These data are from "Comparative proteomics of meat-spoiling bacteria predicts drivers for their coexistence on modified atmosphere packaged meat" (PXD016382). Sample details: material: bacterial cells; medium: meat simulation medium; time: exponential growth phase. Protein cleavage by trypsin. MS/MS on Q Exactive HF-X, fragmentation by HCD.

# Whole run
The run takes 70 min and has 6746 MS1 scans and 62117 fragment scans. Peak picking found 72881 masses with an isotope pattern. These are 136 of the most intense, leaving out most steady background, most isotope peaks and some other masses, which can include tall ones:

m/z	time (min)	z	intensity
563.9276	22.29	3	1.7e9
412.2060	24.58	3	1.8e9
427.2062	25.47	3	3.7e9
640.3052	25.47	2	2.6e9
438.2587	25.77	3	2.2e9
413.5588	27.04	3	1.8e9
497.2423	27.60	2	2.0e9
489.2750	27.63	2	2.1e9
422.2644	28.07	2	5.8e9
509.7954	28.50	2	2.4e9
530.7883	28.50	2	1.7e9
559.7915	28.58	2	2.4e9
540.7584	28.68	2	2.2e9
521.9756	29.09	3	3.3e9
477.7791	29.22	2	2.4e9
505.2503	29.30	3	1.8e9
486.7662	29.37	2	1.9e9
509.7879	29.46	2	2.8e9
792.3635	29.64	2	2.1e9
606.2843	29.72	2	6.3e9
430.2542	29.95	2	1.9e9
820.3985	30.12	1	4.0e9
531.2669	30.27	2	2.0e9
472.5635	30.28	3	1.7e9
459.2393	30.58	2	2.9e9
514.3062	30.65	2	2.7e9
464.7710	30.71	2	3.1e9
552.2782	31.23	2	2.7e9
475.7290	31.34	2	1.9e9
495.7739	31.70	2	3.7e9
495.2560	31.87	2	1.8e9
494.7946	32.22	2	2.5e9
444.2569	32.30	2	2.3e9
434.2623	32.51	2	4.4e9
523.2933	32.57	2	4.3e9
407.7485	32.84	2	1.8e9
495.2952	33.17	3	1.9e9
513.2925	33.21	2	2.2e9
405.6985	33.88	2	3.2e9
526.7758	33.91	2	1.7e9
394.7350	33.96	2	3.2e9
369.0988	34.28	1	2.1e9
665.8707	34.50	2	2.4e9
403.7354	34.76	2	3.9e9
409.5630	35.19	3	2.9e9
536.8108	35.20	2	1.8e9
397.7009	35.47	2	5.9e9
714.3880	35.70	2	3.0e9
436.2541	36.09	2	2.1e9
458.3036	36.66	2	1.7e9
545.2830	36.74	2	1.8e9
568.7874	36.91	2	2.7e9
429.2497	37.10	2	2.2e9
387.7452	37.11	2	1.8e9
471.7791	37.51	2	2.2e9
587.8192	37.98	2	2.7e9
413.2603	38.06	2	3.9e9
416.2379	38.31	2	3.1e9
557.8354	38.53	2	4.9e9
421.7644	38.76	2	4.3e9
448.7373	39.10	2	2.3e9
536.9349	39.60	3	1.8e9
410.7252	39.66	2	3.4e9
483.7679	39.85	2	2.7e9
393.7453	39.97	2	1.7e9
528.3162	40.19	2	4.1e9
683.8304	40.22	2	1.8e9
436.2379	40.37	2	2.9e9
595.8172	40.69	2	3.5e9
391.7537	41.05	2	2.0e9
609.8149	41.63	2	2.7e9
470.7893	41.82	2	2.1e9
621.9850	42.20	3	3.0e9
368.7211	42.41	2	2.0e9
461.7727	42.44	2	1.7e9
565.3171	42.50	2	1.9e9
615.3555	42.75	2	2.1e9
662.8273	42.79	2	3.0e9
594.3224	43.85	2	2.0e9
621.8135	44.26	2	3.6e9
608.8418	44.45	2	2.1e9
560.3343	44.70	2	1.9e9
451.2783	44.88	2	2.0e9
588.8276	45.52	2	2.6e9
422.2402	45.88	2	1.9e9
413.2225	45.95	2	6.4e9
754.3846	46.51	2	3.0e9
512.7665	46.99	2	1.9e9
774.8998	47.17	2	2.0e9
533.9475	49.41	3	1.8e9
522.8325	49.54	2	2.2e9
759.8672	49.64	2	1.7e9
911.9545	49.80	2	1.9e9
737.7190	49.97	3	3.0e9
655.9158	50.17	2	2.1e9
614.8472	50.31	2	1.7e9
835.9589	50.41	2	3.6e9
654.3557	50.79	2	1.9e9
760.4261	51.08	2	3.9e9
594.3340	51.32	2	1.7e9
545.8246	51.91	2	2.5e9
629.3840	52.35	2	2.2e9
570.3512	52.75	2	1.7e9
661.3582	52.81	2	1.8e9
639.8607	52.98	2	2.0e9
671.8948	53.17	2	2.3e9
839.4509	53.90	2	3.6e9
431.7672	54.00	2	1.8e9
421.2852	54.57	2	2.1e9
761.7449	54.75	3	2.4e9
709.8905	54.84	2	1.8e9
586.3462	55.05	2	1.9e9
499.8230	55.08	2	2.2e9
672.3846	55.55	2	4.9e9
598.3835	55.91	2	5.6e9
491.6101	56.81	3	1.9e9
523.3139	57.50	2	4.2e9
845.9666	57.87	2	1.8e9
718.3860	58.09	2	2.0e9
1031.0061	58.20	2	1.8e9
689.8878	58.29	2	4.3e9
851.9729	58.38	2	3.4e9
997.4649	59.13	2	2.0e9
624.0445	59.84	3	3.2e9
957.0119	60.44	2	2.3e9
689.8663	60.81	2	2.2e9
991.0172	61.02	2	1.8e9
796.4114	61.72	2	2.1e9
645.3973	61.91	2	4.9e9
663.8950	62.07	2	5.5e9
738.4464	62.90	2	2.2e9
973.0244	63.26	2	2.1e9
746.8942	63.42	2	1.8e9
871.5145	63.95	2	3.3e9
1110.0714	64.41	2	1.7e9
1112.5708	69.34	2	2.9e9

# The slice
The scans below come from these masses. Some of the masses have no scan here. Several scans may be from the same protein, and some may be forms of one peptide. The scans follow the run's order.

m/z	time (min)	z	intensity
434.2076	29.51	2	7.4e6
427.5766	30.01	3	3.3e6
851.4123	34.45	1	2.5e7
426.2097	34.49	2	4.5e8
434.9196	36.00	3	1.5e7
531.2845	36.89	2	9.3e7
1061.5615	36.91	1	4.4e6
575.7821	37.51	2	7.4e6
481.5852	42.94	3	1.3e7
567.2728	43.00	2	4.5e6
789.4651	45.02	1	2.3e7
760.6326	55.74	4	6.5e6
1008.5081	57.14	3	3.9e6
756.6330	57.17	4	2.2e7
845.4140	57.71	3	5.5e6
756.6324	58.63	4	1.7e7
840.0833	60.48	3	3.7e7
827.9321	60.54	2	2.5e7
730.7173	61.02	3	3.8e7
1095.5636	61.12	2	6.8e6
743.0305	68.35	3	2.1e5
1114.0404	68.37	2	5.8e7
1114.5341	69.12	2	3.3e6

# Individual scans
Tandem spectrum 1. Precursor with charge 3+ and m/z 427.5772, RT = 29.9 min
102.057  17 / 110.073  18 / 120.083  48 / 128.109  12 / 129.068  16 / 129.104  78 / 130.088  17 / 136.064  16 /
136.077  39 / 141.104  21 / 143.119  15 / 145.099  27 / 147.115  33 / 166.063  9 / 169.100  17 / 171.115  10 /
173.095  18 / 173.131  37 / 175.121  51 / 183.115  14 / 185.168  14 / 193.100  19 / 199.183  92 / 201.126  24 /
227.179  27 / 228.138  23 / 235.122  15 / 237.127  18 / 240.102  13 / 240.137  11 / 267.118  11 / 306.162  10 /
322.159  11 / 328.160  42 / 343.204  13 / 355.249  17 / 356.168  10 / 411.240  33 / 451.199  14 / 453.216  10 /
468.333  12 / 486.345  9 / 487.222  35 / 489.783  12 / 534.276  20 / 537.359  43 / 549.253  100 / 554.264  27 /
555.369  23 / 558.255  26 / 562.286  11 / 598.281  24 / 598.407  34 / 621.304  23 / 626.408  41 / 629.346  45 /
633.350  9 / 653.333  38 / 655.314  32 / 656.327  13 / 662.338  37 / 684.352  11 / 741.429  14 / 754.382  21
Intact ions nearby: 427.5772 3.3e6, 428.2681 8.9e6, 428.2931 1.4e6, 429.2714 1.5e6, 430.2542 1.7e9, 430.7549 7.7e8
Possible identities: not identified

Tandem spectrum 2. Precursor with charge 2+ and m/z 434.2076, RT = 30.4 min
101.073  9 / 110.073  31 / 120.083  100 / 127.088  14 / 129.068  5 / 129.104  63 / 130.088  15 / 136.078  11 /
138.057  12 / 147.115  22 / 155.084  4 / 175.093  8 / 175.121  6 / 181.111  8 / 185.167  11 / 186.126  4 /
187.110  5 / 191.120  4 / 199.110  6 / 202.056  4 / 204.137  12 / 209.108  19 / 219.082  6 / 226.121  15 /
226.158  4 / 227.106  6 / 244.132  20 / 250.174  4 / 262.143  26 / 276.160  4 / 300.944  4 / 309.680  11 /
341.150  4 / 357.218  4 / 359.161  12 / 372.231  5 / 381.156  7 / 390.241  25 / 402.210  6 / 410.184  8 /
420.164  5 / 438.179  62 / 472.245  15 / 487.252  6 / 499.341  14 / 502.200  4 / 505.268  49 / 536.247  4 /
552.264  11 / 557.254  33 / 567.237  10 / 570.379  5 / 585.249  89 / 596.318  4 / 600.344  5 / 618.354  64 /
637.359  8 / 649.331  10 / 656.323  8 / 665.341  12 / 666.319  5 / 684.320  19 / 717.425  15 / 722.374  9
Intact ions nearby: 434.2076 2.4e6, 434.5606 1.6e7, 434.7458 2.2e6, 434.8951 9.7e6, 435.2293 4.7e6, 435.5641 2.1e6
Possible identities:
  AM(ox)LMEEK | fairly high, 90%
Annotation:
129.104 → y1-H2O
130.088 → y1-NH3
147.115 → y1
155.084 → b2-CH4SO
219.082 → b2
276.160 → y2
402.210 → precursor-CH4SO²⁺
536.247 → y4
649.331 → y5

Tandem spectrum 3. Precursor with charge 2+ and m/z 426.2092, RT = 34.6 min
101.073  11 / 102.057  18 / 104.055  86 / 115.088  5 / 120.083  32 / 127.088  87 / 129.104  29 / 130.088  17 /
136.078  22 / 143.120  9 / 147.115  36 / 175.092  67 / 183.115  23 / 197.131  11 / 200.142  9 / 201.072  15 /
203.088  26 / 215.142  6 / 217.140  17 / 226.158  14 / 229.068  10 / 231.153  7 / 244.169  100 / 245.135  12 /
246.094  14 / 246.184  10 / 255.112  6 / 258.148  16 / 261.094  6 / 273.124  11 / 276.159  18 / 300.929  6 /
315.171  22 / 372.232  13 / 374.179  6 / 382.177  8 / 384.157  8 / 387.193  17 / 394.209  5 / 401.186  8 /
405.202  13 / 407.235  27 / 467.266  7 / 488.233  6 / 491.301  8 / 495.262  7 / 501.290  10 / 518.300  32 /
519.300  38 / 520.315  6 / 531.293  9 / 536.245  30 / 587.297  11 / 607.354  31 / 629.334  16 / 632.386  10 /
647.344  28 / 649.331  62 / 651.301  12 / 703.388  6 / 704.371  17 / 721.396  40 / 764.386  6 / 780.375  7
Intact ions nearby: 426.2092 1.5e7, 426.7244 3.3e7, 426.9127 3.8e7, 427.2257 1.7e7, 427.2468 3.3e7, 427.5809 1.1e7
Relative to scan 2, the neutral mass is about 16.00 Da lighter. The peaks in common include that scan's y1, y2, y4 and y5. Shifted by that mass: scan 2's b2 to 203.088.
Possible identities:
  AMLMEEK | high, 99%
Annotation:
102.057 → imm(E)
104.055 → imm(M)
129.104 → y1-H2O
130.088 → y1-NH3
147.115 → y1
175.092 → a2
203.088 → b2
258.148 → y2-H2O
276.159 → y2
374.179 → int. LME
382.177 → y6-NH3²⁺
387.193 → y3-H2O
405.202 → y3
536.245 → y4
649.331 → y5
780.375 → y6

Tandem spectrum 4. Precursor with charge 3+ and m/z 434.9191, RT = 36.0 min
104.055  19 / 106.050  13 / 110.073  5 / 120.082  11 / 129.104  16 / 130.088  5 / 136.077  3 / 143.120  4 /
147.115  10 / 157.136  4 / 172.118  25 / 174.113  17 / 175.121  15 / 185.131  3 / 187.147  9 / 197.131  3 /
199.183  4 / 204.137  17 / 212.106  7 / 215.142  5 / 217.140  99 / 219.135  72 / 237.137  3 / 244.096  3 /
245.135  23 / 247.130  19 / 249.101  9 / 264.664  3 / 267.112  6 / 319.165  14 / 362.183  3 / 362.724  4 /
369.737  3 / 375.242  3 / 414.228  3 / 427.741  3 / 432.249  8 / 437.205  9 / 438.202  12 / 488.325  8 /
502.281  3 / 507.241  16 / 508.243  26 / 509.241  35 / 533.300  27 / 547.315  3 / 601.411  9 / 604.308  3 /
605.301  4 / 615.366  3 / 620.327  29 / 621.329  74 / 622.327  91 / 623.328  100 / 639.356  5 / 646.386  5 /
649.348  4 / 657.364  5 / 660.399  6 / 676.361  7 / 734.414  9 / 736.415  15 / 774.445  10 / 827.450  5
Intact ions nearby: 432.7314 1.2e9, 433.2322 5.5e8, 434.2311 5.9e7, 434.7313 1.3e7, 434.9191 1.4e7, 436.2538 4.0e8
Possible identities:
  LKNEATITLDGK | fairly high, 90%
Annotation:
129.104 → y1-H2O
130.088 → y1-NH3
147.115 → y1
204.137 → y2
319.165 → y3
427.741 → b8-NH3²⁺
432.249 → y4
533.300 → y5
639.356 → b6-H2O
646.386 → y6
657.364 → b6

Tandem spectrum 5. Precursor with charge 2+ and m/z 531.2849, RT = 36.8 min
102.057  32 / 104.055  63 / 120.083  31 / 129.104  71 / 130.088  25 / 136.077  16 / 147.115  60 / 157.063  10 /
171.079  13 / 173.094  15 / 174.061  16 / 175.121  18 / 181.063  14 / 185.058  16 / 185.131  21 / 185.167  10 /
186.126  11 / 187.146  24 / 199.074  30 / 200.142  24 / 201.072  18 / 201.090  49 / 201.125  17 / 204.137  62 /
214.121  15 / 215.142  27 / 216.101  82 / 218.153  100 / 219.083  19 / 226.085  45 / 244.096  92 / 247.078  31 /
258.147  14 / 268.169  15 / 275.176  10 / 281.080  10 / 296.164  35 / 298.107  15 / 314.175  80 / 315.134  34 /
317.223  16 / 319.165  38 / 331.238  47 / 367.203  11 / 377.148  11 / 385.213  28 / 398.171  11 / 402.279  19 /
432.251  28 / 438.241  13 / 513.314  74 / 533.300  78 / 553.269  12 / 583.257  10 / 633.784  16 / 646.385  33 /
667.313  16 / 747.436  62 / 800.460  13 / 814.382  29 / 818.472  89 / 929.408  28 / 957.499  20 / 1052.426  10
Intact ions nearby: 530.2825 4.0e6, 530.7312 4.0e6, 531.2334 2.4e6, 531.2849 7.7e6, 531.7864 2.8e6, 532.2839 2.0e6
Against scan 4, this peptide measures about 241.18 Da lighter. The peaks in common include scan 4's y1, y2, y3, y4, y5 and y6.
Possible identities:
  NEATITLDGK | high, 99%
Annotation:
102.057 → imm(E)
129.104 → y1-H2O
130.088 → y1-NH3
147.115 → y1
186.126 → y2-H2O
204.137 → y2
216.101 → a2
226.085 → b2-H2O
244.096 → b2
258.147 → y5-H2O²⁺
298.107 → b3-NH3
315.134 → b3
319.165 → y3
398.171 → b4-H2O
432.251 → y4
533.300 → y5
646.385 → y6
747.436 → y7
800.460 → y8-H2O
818.472 → y8
Apparently also in the isolation window: MDFNDYQK (2+), giving b2 247.078, y2 275.176, y3 438.241, y4 553.269, y5 667.313, y6 814.382, y7 929.408

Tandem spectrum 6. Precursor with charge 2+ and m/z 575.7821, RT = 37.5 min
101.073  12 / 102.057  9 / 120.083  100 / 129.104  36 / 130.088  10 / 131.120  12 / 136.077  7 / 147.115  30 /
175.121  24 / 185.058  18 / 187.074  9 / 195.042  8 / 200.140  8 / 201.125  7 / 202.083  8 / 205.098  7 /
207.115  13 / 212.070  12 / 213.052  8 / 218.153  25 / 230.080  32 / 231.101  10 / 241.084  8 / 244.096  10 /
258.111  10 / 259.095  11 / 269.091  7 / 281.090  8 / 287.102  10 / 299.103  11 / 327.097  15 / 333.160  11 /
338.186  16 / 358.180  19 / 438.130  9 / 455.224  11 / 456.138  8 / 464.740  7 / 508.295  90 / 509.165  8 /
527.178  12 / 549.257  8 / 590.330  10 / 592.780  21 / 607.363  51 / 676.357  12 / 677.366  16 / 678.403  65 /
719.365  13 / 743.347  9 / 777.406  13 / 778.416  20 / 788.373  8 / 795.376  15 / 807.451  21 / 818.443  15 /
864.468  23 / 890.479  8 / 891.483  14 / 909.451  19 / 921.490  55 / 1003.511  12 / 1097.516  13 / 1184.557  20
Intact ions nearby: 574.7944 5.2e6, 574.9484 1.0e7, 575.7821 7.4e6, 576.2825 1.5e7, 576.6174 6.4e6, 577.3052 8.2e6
Possible identities:
  DNGGEAVGLYR | fairly high, 90%
Annotation:
102.057 → imm(E)
136.077 → imm(Y)
175.121 → y1
187.074 → int. GE
202.083 → a2
212.070 → b2-H2O
213.052 → b2-NH3
230.080 → b2
244.096 → int. GGE
258.111 → int. GEA
269.091 → b3-H2O
287.102 → b3
327.097 → b4-NH3
338.186 → y2
456.138 → b5-NH3
508.295 → y4
527.178 → b6-NH3
607.363 → y5
678.403 → y6
795.376 → b9-H2O
807.451 → y7
864.468 → y8
921.490 → y9

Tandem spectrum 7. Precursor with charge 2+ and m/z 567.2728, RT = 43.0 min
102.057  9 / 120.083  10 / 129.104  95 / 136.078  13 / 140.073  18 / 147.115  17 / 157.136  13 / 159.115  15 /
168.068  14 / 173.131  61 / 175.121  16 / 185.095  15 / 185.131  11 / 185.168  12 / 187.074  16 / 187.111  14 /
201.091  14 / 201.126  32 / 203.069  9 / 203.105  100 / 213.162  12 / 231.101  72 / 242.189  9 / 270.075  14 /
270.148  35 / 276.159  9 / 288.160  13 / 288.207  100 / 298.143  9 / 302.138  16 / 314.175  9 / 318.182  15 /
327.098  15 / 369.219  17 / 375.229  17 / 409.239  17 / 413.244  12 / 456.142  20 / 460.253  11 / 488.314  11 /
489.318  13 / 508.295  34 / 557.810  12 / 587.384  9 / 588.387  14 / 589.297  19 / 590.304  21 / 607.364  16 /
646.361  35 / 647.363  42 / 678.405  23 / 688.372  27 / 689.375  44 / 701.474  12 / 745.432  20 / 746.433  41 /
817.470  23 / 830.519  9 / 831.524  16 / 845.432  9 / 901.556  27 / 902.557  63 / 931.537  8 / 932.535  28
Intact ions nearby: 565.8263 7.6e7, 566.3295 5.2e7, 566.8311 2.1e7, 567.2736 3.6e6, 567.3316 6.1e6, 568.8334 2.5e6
Possible identities:
  DN(-nh3)GGEAVGLYR | low, 40%
Annotation:
102.057 → imm(E)
136.078 → imm(Y)
175.121 → y1
270.075 → b3
327.098 → b4
456.142 → b5
508.295 → y4
607.364 → y5
678.405 → y6

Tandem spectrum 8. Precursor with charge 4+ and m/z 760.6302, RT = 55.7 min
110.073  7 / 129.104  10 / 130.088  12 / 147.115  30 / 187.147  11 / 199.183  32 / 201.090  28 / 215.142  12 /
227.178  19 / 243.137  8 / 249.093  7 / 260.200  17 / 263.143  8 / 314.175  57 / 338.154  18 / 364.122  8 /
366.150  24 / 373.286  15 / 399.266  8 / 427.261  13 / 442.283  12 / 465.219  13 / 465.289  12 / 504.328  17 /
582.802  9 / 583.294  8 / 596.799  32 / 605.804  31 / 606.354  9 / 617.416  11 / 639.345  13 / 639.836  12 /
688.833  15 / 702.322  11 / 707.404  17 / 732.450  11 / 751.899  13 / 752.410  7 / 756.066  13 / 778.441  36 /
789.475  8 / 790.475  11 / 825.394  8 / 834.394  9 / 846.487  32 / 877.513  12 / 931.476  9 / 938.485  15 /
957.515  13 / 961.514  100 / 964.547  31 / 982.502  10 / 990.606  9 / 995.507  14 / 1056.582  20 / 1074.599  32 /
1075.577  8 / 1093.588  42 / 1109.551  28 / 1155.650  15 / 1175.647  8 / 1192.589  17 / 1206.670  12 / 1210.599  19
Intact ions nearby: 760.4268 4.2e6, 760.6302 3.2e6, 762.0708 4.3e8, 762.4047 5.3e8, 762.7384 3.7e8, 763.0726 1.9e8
Possible identities:
  TM(ox)DIGGDKELPYLTLPHEM(ox)NPFLGYR | low, 60%
Annotation:
110.073 → imm(H)
249.093 → b2
364.122 → b3
688.833 → y11²⁺
752.410 → y6
982.502 → y16²⁺
Apparently also in the isolation window: AELIESVATSTGLTK (2+), giving y1 147.115, b2 201.090, b3 314.175, b4 427.261, y6 606.354, y7 707.404, y8 778.441, y9 877.513, y10 964.547, y11 1093.588, y12 1206.670

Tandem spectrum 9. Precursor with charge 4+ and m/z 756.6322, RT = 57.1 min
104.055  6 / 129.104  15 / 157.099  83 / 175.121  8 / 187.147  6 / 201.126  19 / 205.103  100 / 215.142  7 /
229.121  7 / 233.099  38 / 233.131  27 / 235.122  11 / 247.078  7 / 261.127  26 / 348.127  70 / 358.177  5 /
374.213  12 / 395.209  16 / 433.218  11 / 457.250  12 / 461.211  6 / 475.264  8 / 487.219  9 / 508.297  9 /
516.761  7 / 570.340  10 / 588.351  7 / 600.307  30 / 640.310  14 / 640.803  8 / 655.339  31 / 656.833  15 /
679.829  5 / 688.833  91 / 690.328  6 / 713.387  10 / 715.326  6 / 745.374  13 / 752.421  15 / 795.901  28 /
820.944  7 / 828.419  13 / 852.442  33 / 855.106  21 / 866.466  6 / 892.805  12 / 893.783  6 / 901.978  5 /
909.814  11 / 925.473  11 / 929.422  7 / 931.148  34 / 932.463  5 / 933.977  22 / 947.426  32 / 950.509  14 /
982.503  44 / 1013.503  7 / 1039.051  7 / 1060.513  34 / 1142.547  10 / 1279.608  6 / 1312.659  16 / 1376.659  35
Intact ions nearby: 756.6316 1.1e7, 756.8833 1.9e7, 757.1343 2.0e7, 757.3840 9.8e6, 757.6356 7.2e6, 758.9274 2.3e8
Possible identities:
  TMDIGGDKELPYLTLPHEM(ox)NPFLGYR | high, 99%
Annotation:
104.055 → imm(M)
175.121 → y1
187.147 → int. LT-CO
201.126 → int. DI-CO
205.103 → a2
215.142 → int. LT
229.121 → int. DI
233.099 → b2
233.131 → int. PY-CO
235.122 → int. PH
247.078 → int. MD
261.127 → int. PY
348.127 → b3
358.177 → int. GGDK
374.213 → int. LPY
395.209 → y3
433.218 → a4
461.211 → b4
475.264 → int. PYLT
508.297 → y4
588.351 → int. PYLTL
640.310 → y10²⁺
655.339 → y16³⁺
656.833 → y11-CH4SO²⁺
679.829 → y11-H2O²⁺
688.833 → y11²⁺
745.374 → y12²⁺
752.421 → y6
795.901 → y13²⁺
852.442 → y14²⁺
855.106 → y22³⁺
866.466 → y7
892.805 → y23³⁺
901.978 → y15-CH4SO²⁺
929.422 → b9-H2O
931.148 → y24³⁺
933.977 → y15²⁺
947.426 → b9
950.509 → y16-CH4SO²⁺
982.503 → y16²⁺
1013.503 → y8
1039.051 → y17²⁺
1060.513 → b10
1142.547 → y9
1279.608 → y10
1312.659 → y11-CH4SO
1376.659 → y11

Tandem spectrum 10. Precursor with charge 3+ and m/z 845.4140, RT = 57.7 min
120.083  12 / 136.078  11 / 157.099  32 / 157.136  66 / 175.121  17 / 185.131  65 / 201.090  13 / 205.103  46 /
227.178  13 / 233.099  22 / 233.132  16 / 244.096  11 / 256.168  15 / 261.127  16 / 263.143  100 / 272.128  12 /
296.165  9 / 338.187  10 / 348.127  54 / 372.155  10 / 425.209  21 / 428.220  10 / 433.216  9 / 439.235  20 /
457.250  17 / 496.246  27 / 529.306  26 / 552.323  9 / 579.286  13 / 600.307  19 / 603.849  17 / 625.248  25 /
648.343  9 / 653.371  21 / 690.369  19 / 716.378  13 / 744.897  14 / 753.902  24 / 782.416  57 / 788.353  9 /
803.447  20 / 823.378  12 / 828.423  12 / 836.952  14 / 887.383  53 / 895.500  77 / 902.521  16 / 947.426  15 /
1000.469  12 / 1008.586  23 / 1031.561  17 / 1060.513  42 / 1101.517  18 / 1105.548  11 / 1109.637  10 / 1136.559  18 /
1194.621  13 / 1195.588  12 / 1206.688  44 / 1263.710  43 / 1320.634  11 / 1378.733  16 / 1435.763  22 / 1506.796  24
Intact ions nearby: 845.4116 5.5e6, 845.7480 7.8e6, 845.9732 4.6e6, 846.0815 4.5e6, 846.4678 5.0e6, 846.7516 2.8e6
Relative to scan 9, this peptide measures about 489.28 Da lighter. Recurring here: that scan's b2, b3, b9 and b10. Shifted by that mass: scan 9's y6 to 263.143 (y2 here), y11 to 887.383 (y7 here).
Possible identities:
  TMDIGGDKELPYLTLPHEM(ox)NPF | fairly high, 85%
Annotation:
120.083 → imm(F)
136.078 → imm(Y)
205.103 → a2
233.099 → b2
263.143 → y2
348.127 → b3
579.286 → b11²⁺
625.248 → int. PHEM(ox)N
887.383 → y7
947.426 → b9
1000.469 → y8
1060.513 → b10
1101.517 → y9
1136.559 → b20²⁺
1320.634 → b12

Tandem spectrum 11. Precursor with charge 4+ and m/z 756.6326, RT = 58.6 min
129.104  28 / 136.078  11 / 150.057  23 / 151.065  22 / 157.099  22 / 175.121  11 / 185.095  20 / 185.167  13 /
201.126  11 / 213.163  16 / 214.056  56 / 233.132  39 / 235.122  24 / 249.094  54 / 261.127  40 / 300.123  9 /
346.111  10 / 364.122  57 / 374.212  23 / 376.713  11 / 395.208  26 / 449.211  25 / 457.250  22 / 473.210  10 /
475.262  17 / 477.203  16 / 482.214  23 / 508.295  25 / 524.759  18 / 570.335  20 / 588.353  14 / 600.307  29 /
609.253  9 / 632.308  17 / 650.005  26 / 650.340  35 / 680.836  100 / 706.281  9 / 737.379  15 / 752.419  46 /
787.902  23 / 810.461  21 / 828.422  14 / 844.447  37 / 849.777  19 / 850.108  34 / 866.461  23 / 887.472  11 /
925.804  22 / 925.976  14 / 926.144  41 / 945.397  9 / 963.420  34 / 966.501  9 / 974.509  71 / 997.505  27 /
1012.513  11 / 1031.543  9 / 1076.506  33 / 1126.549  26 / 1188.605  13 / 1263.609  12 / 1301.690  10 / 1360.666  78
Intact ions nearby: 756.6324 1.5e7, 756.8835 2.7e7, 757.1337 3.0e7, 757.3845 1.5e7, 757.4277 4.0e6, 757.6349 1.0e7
Same precursor as scan 9. A modification may sit on another residue here, which would move the fragments between the two sites. The peaks in common include that scan's y1, y3, y4, y6 and y7.
Possible identities:
  TM(ox)DIGGDKELPYLTLPHEMNPFLGYR | high, 99%
Annotation:
136.078 → imm(Y)
175.121 → y1
185.095 → b2-CH4SO
233.132 → int. PY-CO
235.122 → int. PH
249.094 → b2
261.127 → int. PY
300.123 → b3-CH4SO
346.111 → b3-H2O
364.122 → b3
374.212 → int. LPY
376.713 → y6²⁺
395.208 → y3
449.211 → a4
473.210 → b9-H2O²⁺
475.262 → int. PYLT
477.203 → b4
482.214 → b9²⁺
508.295 → y4
609.253 → int. PHEMN
632.308 → y10²⁺
650.005 → y16³⁺
650.340 → y16³⁺ iso1
680.836 → y11²⁺
706.281 → b7
737.379 → y12²⁺
752.419 → y6
787.902 → y13²⁺
844.447 → y14²⁺
849.777 → y22³⁺
850.108 → y22³⁺ iso1
866.461 → y7
887.472 → y23³⁺
925.804 → y24³⁺
925.976 → y15²⁺
926.144 → y24³⁺ iso1
963.420 → b9
974.509 → y16²⁺
997.505 → y8
1012.513 → b10-CH4SO
1076.506 → b10
1126.549 → y9
1263.609 → y10
1360.666 → y11

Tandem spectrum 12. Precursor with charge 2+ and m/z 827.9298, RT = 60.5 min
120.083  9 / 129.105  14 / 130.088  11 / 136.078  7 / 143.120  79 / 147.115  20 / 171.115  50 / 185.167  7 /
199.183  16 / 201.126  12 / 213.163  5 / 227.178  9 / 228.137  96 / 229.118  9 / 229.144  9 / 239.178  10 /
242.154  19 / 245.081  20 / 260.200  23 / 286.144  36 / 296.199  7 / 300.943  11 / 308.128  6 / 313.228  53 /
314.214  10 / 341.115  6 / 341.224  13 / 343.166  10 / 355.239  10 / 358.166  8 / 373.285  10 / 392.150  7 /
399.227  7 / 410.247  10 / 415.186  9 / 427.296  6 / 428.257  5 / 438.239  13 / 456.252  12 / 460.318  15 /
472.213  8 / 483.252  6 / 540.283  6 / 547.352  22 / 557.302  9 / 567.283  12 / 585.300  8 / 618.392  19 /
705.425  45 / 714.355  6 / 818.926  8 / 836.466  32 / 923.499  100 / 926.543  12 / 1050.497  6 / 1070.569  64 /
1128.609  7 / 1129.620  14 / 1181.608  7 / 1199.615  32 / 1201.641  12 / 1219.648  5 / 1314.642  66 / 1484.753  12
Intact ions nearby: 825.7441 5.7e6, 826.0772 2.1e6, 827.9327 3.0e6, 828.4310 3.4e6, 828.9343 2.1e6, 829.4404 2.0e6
Possible identities:
  GLGLDEFSMSASSILK | high, 99%
Annotation:
120.083 → imm(F)
129.105 → y1-H2O
130.088 → y1-NH3
143.120 → a2
147.115 → y1
171.115 → b2
199.183 → int. IL-CO
201.126 → int. SI
227.178 → int. IL
228.137 → b3
245.081 → int. DE
260.200 → y2
286.144 → int. GLD
296.199 → int. SIL-H2O
313.228 → a4
314.214 → int. SIL
341.224 → b4
358.166 → int. LDE
373.285 → y3
392.150 → int. DEF
399.227 → int. LGLD
415.186 → int. GLDE
428.257 → a5
438.239 → b5-H2O
456.252 → b5
460.318 → y4
547.352 → y5
557.302 → a6
567.283 → b6-H2O
585.300 → b6
618.392 → y6
705.425 → y7
818.926 → precursor-H2O²⁺
836.466 → y8
923.499 → y9
1070.569 → y10
1181.608 → y11-H2O
1199.615 → y11
1314.642 → y12
1484.753 → y14

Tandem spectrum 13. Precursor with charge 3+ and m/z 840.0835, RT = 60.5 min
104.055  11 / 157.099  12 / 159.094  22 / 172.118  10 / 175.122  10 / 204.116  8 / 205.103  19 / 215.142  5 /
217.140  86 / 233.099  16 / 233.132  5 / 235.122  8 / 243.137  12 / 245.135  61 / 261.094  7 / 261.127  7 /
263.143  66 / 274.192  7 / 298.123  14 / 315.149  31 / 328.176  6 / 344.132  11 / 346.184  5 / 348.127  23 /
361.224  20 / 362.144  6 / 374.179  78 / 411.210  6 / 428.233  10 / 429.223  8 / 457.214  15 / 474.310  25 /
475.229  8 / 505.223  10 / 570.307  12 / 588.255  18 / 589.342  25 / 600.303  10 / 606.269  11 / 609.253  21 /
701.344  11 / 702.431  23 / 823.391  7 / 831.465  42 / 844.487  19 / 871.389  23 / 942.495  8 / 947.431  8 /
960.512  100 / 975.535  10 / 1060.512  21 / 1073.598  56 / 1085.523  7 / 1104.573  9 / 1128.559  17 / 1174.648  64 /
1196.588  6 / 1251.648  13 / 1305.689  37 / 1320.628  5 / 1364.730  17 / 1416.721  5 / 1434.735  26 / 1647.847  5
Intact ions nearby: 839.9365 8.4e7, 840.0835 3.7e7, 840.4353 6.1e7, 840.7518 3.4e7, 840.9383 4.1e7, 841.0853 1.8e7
Relative to scan 10, this peptide measures about 15.99 Da lighter. Shared peaks include that scan's b2, b3, b9, b10, b12 and y2. Shifted by that mass, divided by the ion's charge: scan 10's b20²⁺ to 1128.559, y7 to 871.389, y9 to 1085.523.
Possible identities:
  TMDIGGDKELPYLTLPHEMNPF | fairly high, 90%
Annotation:
104.055 → imm(M)
205.103 → a2
233.099 → b2
263.143 → y2
348.127 → b3
871.389 → y7
947.431 → b9
1060.512 → b10
1085.523 → y9
1128.559 → b20²⁺
1320.628 → b12
1647.847 → b15

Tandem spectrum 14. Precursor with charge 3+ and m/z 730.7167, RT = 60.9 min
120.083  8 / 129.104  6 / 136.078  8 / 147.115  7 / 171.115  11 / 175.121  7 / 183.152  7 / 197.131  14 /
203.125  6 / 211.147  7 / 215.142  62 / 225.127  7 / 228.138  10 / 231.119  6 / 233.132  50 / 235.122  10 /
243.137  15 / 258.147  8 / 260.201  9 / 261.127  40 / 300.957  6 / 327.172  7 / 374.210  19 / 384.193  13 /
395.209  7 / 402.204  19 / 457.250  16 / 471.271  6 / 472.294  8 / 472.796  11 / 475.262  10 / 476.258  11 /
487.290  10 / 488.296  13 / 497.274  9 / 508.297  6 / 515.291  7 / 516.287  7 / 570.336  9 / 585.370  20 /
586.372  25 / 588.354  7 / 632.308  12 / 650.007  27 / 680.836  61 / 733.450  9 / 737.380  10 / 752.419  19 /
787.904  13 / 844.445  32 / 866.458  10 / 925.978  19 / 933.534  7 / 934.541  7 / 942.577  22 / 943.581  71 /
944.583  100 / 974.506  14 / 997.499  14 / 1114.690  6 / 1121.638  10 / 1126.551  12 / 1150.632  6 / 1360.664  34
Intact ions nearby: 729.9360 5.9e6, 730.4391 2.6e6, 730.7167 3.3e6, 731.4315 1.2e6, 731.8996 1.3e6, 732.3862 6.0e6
Against scan 9, this peptide measures about 833.37 Da lighter. Shared peaks include scan 9's y1, y3, y4, y6 and y7.
Possible identities:
  ELPYLTLPHEMNPFLGYR | high, 99%
Annotation:
120.083 → imm(F)
136.078 → imm(Y)
175.121 → y1
215.142 → a2
225.127 → b2-H2O
243.137 → b2
374.210 → int. LPY
395.209 → y3
475.262 → int. PYLT
508.297 → y4
632.308 → y10²⁺
650.007 → y16³⁺
680.836 → y11²⁺
737.380 → y12²⁺
752.419 → y6
787.904 → y13²⁺
844.445 → y14²⁺
866.458 → y7
925.978 → y15²⁺
974.506 → y16²⁺
997.499 → y8
1126.551 → y9
1360.664 → y11

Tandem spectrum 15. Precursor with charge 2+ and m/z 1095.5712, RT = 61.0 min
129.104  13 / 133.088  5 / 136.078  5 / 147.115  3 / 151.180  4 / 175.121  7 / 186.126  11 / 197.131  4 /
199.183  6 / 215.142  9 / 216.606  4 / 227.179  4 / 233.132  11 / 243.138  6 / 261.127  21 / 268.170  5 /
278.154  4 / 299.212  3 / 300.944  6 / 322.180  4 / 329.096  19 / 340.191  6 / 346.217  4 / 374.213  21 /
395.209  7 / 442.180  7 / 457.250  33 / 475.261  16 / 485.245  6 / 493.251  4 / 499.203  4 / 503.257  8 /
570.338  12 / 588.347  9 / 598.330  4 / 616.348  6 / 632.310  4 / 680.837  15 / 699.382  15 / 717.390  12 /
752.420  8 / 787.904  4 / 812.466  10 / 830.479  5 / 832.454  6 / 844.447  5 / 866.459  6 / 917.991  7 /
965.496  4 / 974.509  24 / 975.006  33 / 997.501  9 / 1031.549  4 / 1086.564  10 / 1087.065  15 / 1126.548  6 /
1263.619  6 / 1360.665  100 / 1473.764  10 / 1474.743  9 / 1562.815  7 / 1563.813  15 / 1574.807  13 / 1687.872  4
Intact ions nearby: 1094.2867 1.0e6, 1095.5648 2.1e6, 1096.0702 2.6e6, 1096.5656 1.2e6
Same neutral mass as scan 14, in a different charge state and at about the same time. The peaks in common include that scan's y8, y9, y10²⁺, y11, y11²⁺, y13²⁺, y14²⁺ and y16²⁺.
Possible identities:
  ELPYLTLPHEMNPFLGYR | high, 99%
Annotation:
136.078 → imm(Y)
175.121 → y1
215.142 → a2
233.132 → int. PY-CO
243.138 → b2
261.127 → int. PY
322.180 → b3-H2O
340.191 → b3
374.213 → int. LPY
395.209 → y3
475.261 → a4
485.245 → b4-H2O
503.257 → b4
588.347 → a5
598.330 → b5-H2O
616.348 → b5
632.310 → y10²⁺
680.837 → y11²⁺
699.382 → b6-H2O
717.390 → b6
752.420 → y6
787.904 → y13²⁺
812.466 → b7-H2O
830.479 → b7
844.447 → y14²⁺
866.459 → y7
965.496 → y16-H2O²⁺
974.509 → y16²⁺
975.006 → y16²⁺ iso1
997.501 → y8
1086.564 → precursor-H2O²⁺
1087.065 → precursor-NH3²⁺
1126.548 → y9
1263.619 → y10
1360.665 → y11
1473.764 → y12
1574.807 → y13
1687.872 → y14

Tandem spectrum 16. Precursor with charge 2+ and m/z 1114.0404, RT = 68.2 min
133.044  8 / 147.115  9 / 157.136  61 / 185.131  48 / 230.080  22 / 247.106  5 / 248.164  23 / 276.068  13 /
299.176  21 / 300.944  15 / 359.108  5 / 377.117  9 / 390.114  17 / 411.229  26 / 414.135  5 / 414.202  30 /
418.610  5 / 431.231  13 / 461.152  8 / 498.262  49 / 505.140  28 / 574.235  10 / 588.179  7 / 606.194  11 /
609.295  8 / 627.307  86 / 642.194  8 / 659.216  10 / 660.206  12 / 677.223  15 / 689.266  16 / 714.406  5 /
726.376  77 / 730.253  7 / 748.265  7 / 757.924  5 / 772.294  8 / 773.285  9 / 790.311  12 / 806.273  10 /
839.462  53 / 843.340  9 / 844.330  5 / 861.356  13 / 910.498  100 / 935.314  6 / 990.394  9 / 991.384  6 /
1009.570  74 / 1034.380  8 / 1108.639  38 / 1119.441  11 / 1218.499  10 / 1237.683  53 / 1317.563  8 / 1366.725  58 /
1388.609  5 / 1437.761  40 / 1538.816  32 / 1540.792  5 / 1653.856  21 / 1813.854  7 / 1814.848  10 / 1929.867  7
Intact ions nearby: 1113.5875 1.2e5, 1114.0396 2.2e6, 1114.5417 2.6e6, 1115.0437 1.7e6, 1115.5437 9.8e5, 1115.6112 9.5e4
Possible identities:
  AINDC(cam)DTAEEVVALVESYTK | high, 99%
Annotation:
133.044 → imm(C(cam))
147.115 → y1
157.136 → a2
185.131 → b2
230.080 → int. ND
248.164 → y2
276.068 → int. DC(cam)
299.176 → b3
359.108 → int. C(cam)DT-H2O
377.117 → int. C(cam)DT
390.114 → int. NDC(cam)
411.229 → y3
414.202 → b4
498.262 → y4
505.140 → int. NDC(cam)D
574.235 → b5
609.295 → y5-H2O
627.307 → y5
689.266 → b6
726.376 → y6
773.285 → b7-NH3
790.311 → b7
839.462 → y7
843.340 → b8-H2O
844.330 → b8-NH3
861.356 → b8
910.498 → y8
990.394 → b9
1009.570 → y9
1108.639 → y10
1119.441 → b10
1218.499 → b11
1237.683 → y11
1366.725 → y12
1388.609 → b13
1437.761 → y13
1538.816 → y14
1653.856 → y15

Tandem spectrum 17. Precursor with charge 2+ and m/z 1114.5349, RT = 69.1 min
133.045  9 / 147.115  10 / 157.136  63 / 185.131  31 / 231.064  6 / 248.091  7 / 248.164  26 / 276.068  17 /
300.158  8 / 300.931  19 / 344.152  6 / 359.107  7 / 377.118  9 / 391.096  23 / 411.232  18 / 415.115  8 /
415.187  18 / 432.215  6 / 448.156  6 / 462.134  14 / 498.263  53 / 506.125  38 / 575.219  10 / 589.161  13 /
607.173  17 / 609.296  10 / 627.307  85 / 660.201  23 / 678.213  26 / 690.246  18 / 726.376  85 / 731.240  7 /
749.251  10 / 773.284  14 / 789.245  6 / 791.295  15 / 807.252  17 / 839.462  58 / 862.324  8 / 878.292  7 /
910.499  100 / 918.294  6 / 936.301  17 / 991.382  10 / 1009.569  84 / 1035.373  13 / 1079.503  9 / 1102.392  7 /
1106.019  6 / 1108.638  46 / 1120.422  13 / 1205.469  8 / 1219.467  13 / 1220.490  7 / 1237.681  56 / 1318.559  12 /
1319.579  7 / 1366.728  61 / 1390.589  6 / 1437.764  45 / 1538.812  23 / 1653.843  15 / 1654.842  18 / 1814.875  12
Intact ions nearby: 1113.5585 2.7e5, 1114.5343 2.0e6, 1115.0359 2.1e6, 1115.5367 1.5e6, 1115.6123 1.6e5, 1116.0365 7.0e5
Against scan 16, the neutral mass is about 0.99 Da heavier. The peaks in common include that scan's y8, y9, y10, y11, y12, y13, y14 and y15. Moved by the same mass: that scan's b3 to 300.158, b4 to 415.187, b5 to 575.219, b6 to 690.246, b7 to 791.295.
Possible identities:
  AIN(deam)DC(cam)DTAEEVVALVESYTK | high, 99%
Annotation:
133.045 → imm(C(cam))
147.115 → y1
157.136 → a2
185.131 → b2
231.064 → int. N(deam)D
248.164 → y2
276.068 → int. DC(cam)
300.158 → b3
344.152 → int. IN(deam)D
359.107 → int. C(cam)DT-H2O
377.118 → int. C(cam)DT
391.096 → int. N(deam)DC(cam)
411.232 → y3
415.187 → b4
448.156 → int. C(cam)DTA
498.263 → y4
506.125 → int. N(deam)DC(cam)D
575.219 → b5
609.296 → y5-H2O
627.307 → y5
690.246 → b6
726.376 → y6
773.284 → b7-H2O
791.295 → b7
839.462 → y7
910.499 → y8
991.382 → b9
1009.569 → y9
1106.019 → precursor-NH3²⁺
1108.638 → y10
1120.422 → b10
1237.681 → y11
1318.559 → b12
1366.728 → y12
1437.764 → y13
1538.812 → y14
1653.843 → y15
1654.842 → y15 iso1

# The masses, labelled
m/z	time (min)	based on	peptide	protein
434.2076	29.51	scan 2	AM(ox)LMEEK	ptsP
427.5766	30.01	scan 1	unknown	-
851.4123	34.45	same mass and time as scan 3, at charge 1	AMLMEEK	ptsP
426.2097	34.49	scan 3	AMLMEEK	ptsP
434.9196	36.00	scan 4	LKNEATITLDGK	ptsP
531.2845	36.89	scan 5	NEATITLDGK	ptsP
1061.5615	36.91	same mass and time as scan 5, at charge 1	NEATITLDGK	ptsP
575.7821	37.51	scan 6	DNGGEAVGLYR	ptsP
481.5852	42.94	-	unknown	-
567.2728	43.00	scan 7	DN(-nh3)GGEAVGLYR (only a guess)	ptsP, if the peptide is right
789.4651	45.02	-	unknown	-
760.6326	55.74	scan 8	TM(ox)DIGGDKELPYLTLPHEM(ox)NPFLGYR (uncertain)	ptsP, if the peptide is right
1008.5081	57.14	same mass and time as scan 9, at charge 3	TMDIGGDKELPYLTLPHEM(ox)NPFLGYR	ptsP
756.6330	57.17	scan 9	TMDIGGDKELPYLTLPHEM(ox)NPFLGYR	ptsP
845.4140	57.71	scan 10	TMDIGGDKELPYLTLPHEM(ox)NPF	ptsP
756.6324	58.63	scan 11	TM(ox)DIGGDKELPYLTLPHEMNPFLGYR	ptsP
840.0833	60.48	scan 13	TMDIGGDKELPYLTLPHEMNPF	ptsP
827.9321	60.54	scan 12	GLGLDEFSMSASSILK	ptsP
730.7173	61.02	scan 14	ELPYLTLPHEMNPFLGYR	ptsP
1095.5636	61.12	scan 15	ELPYLTLPHEMNPFLGYR	ptsP
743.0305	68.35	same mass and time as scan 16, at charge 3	AINDC(cam)DTAEEVVALVESYTK	ptsP
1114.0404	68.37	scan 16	AINDC(cam)DTAEEVVALVESYTK	ptsP
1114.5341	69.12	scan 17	AIN(deam)DC(cam)DTAEEVVALVESYTK	ptsP

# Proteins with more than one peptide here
- Scans 2, 3, 4, 5, 6, 9, 10, 11, 12, 13, 14, 15, 16 and 17: 9 peptides of Phosphoenolpyruvate-protein phosphotransferase (ptsP, A0A5F0N0H4). These scans cover residues 258-269, 288-298, 335-360, 406-412, 519-534 and 554-573 of its 573 residues. Scans 7 and 8 may belong here too.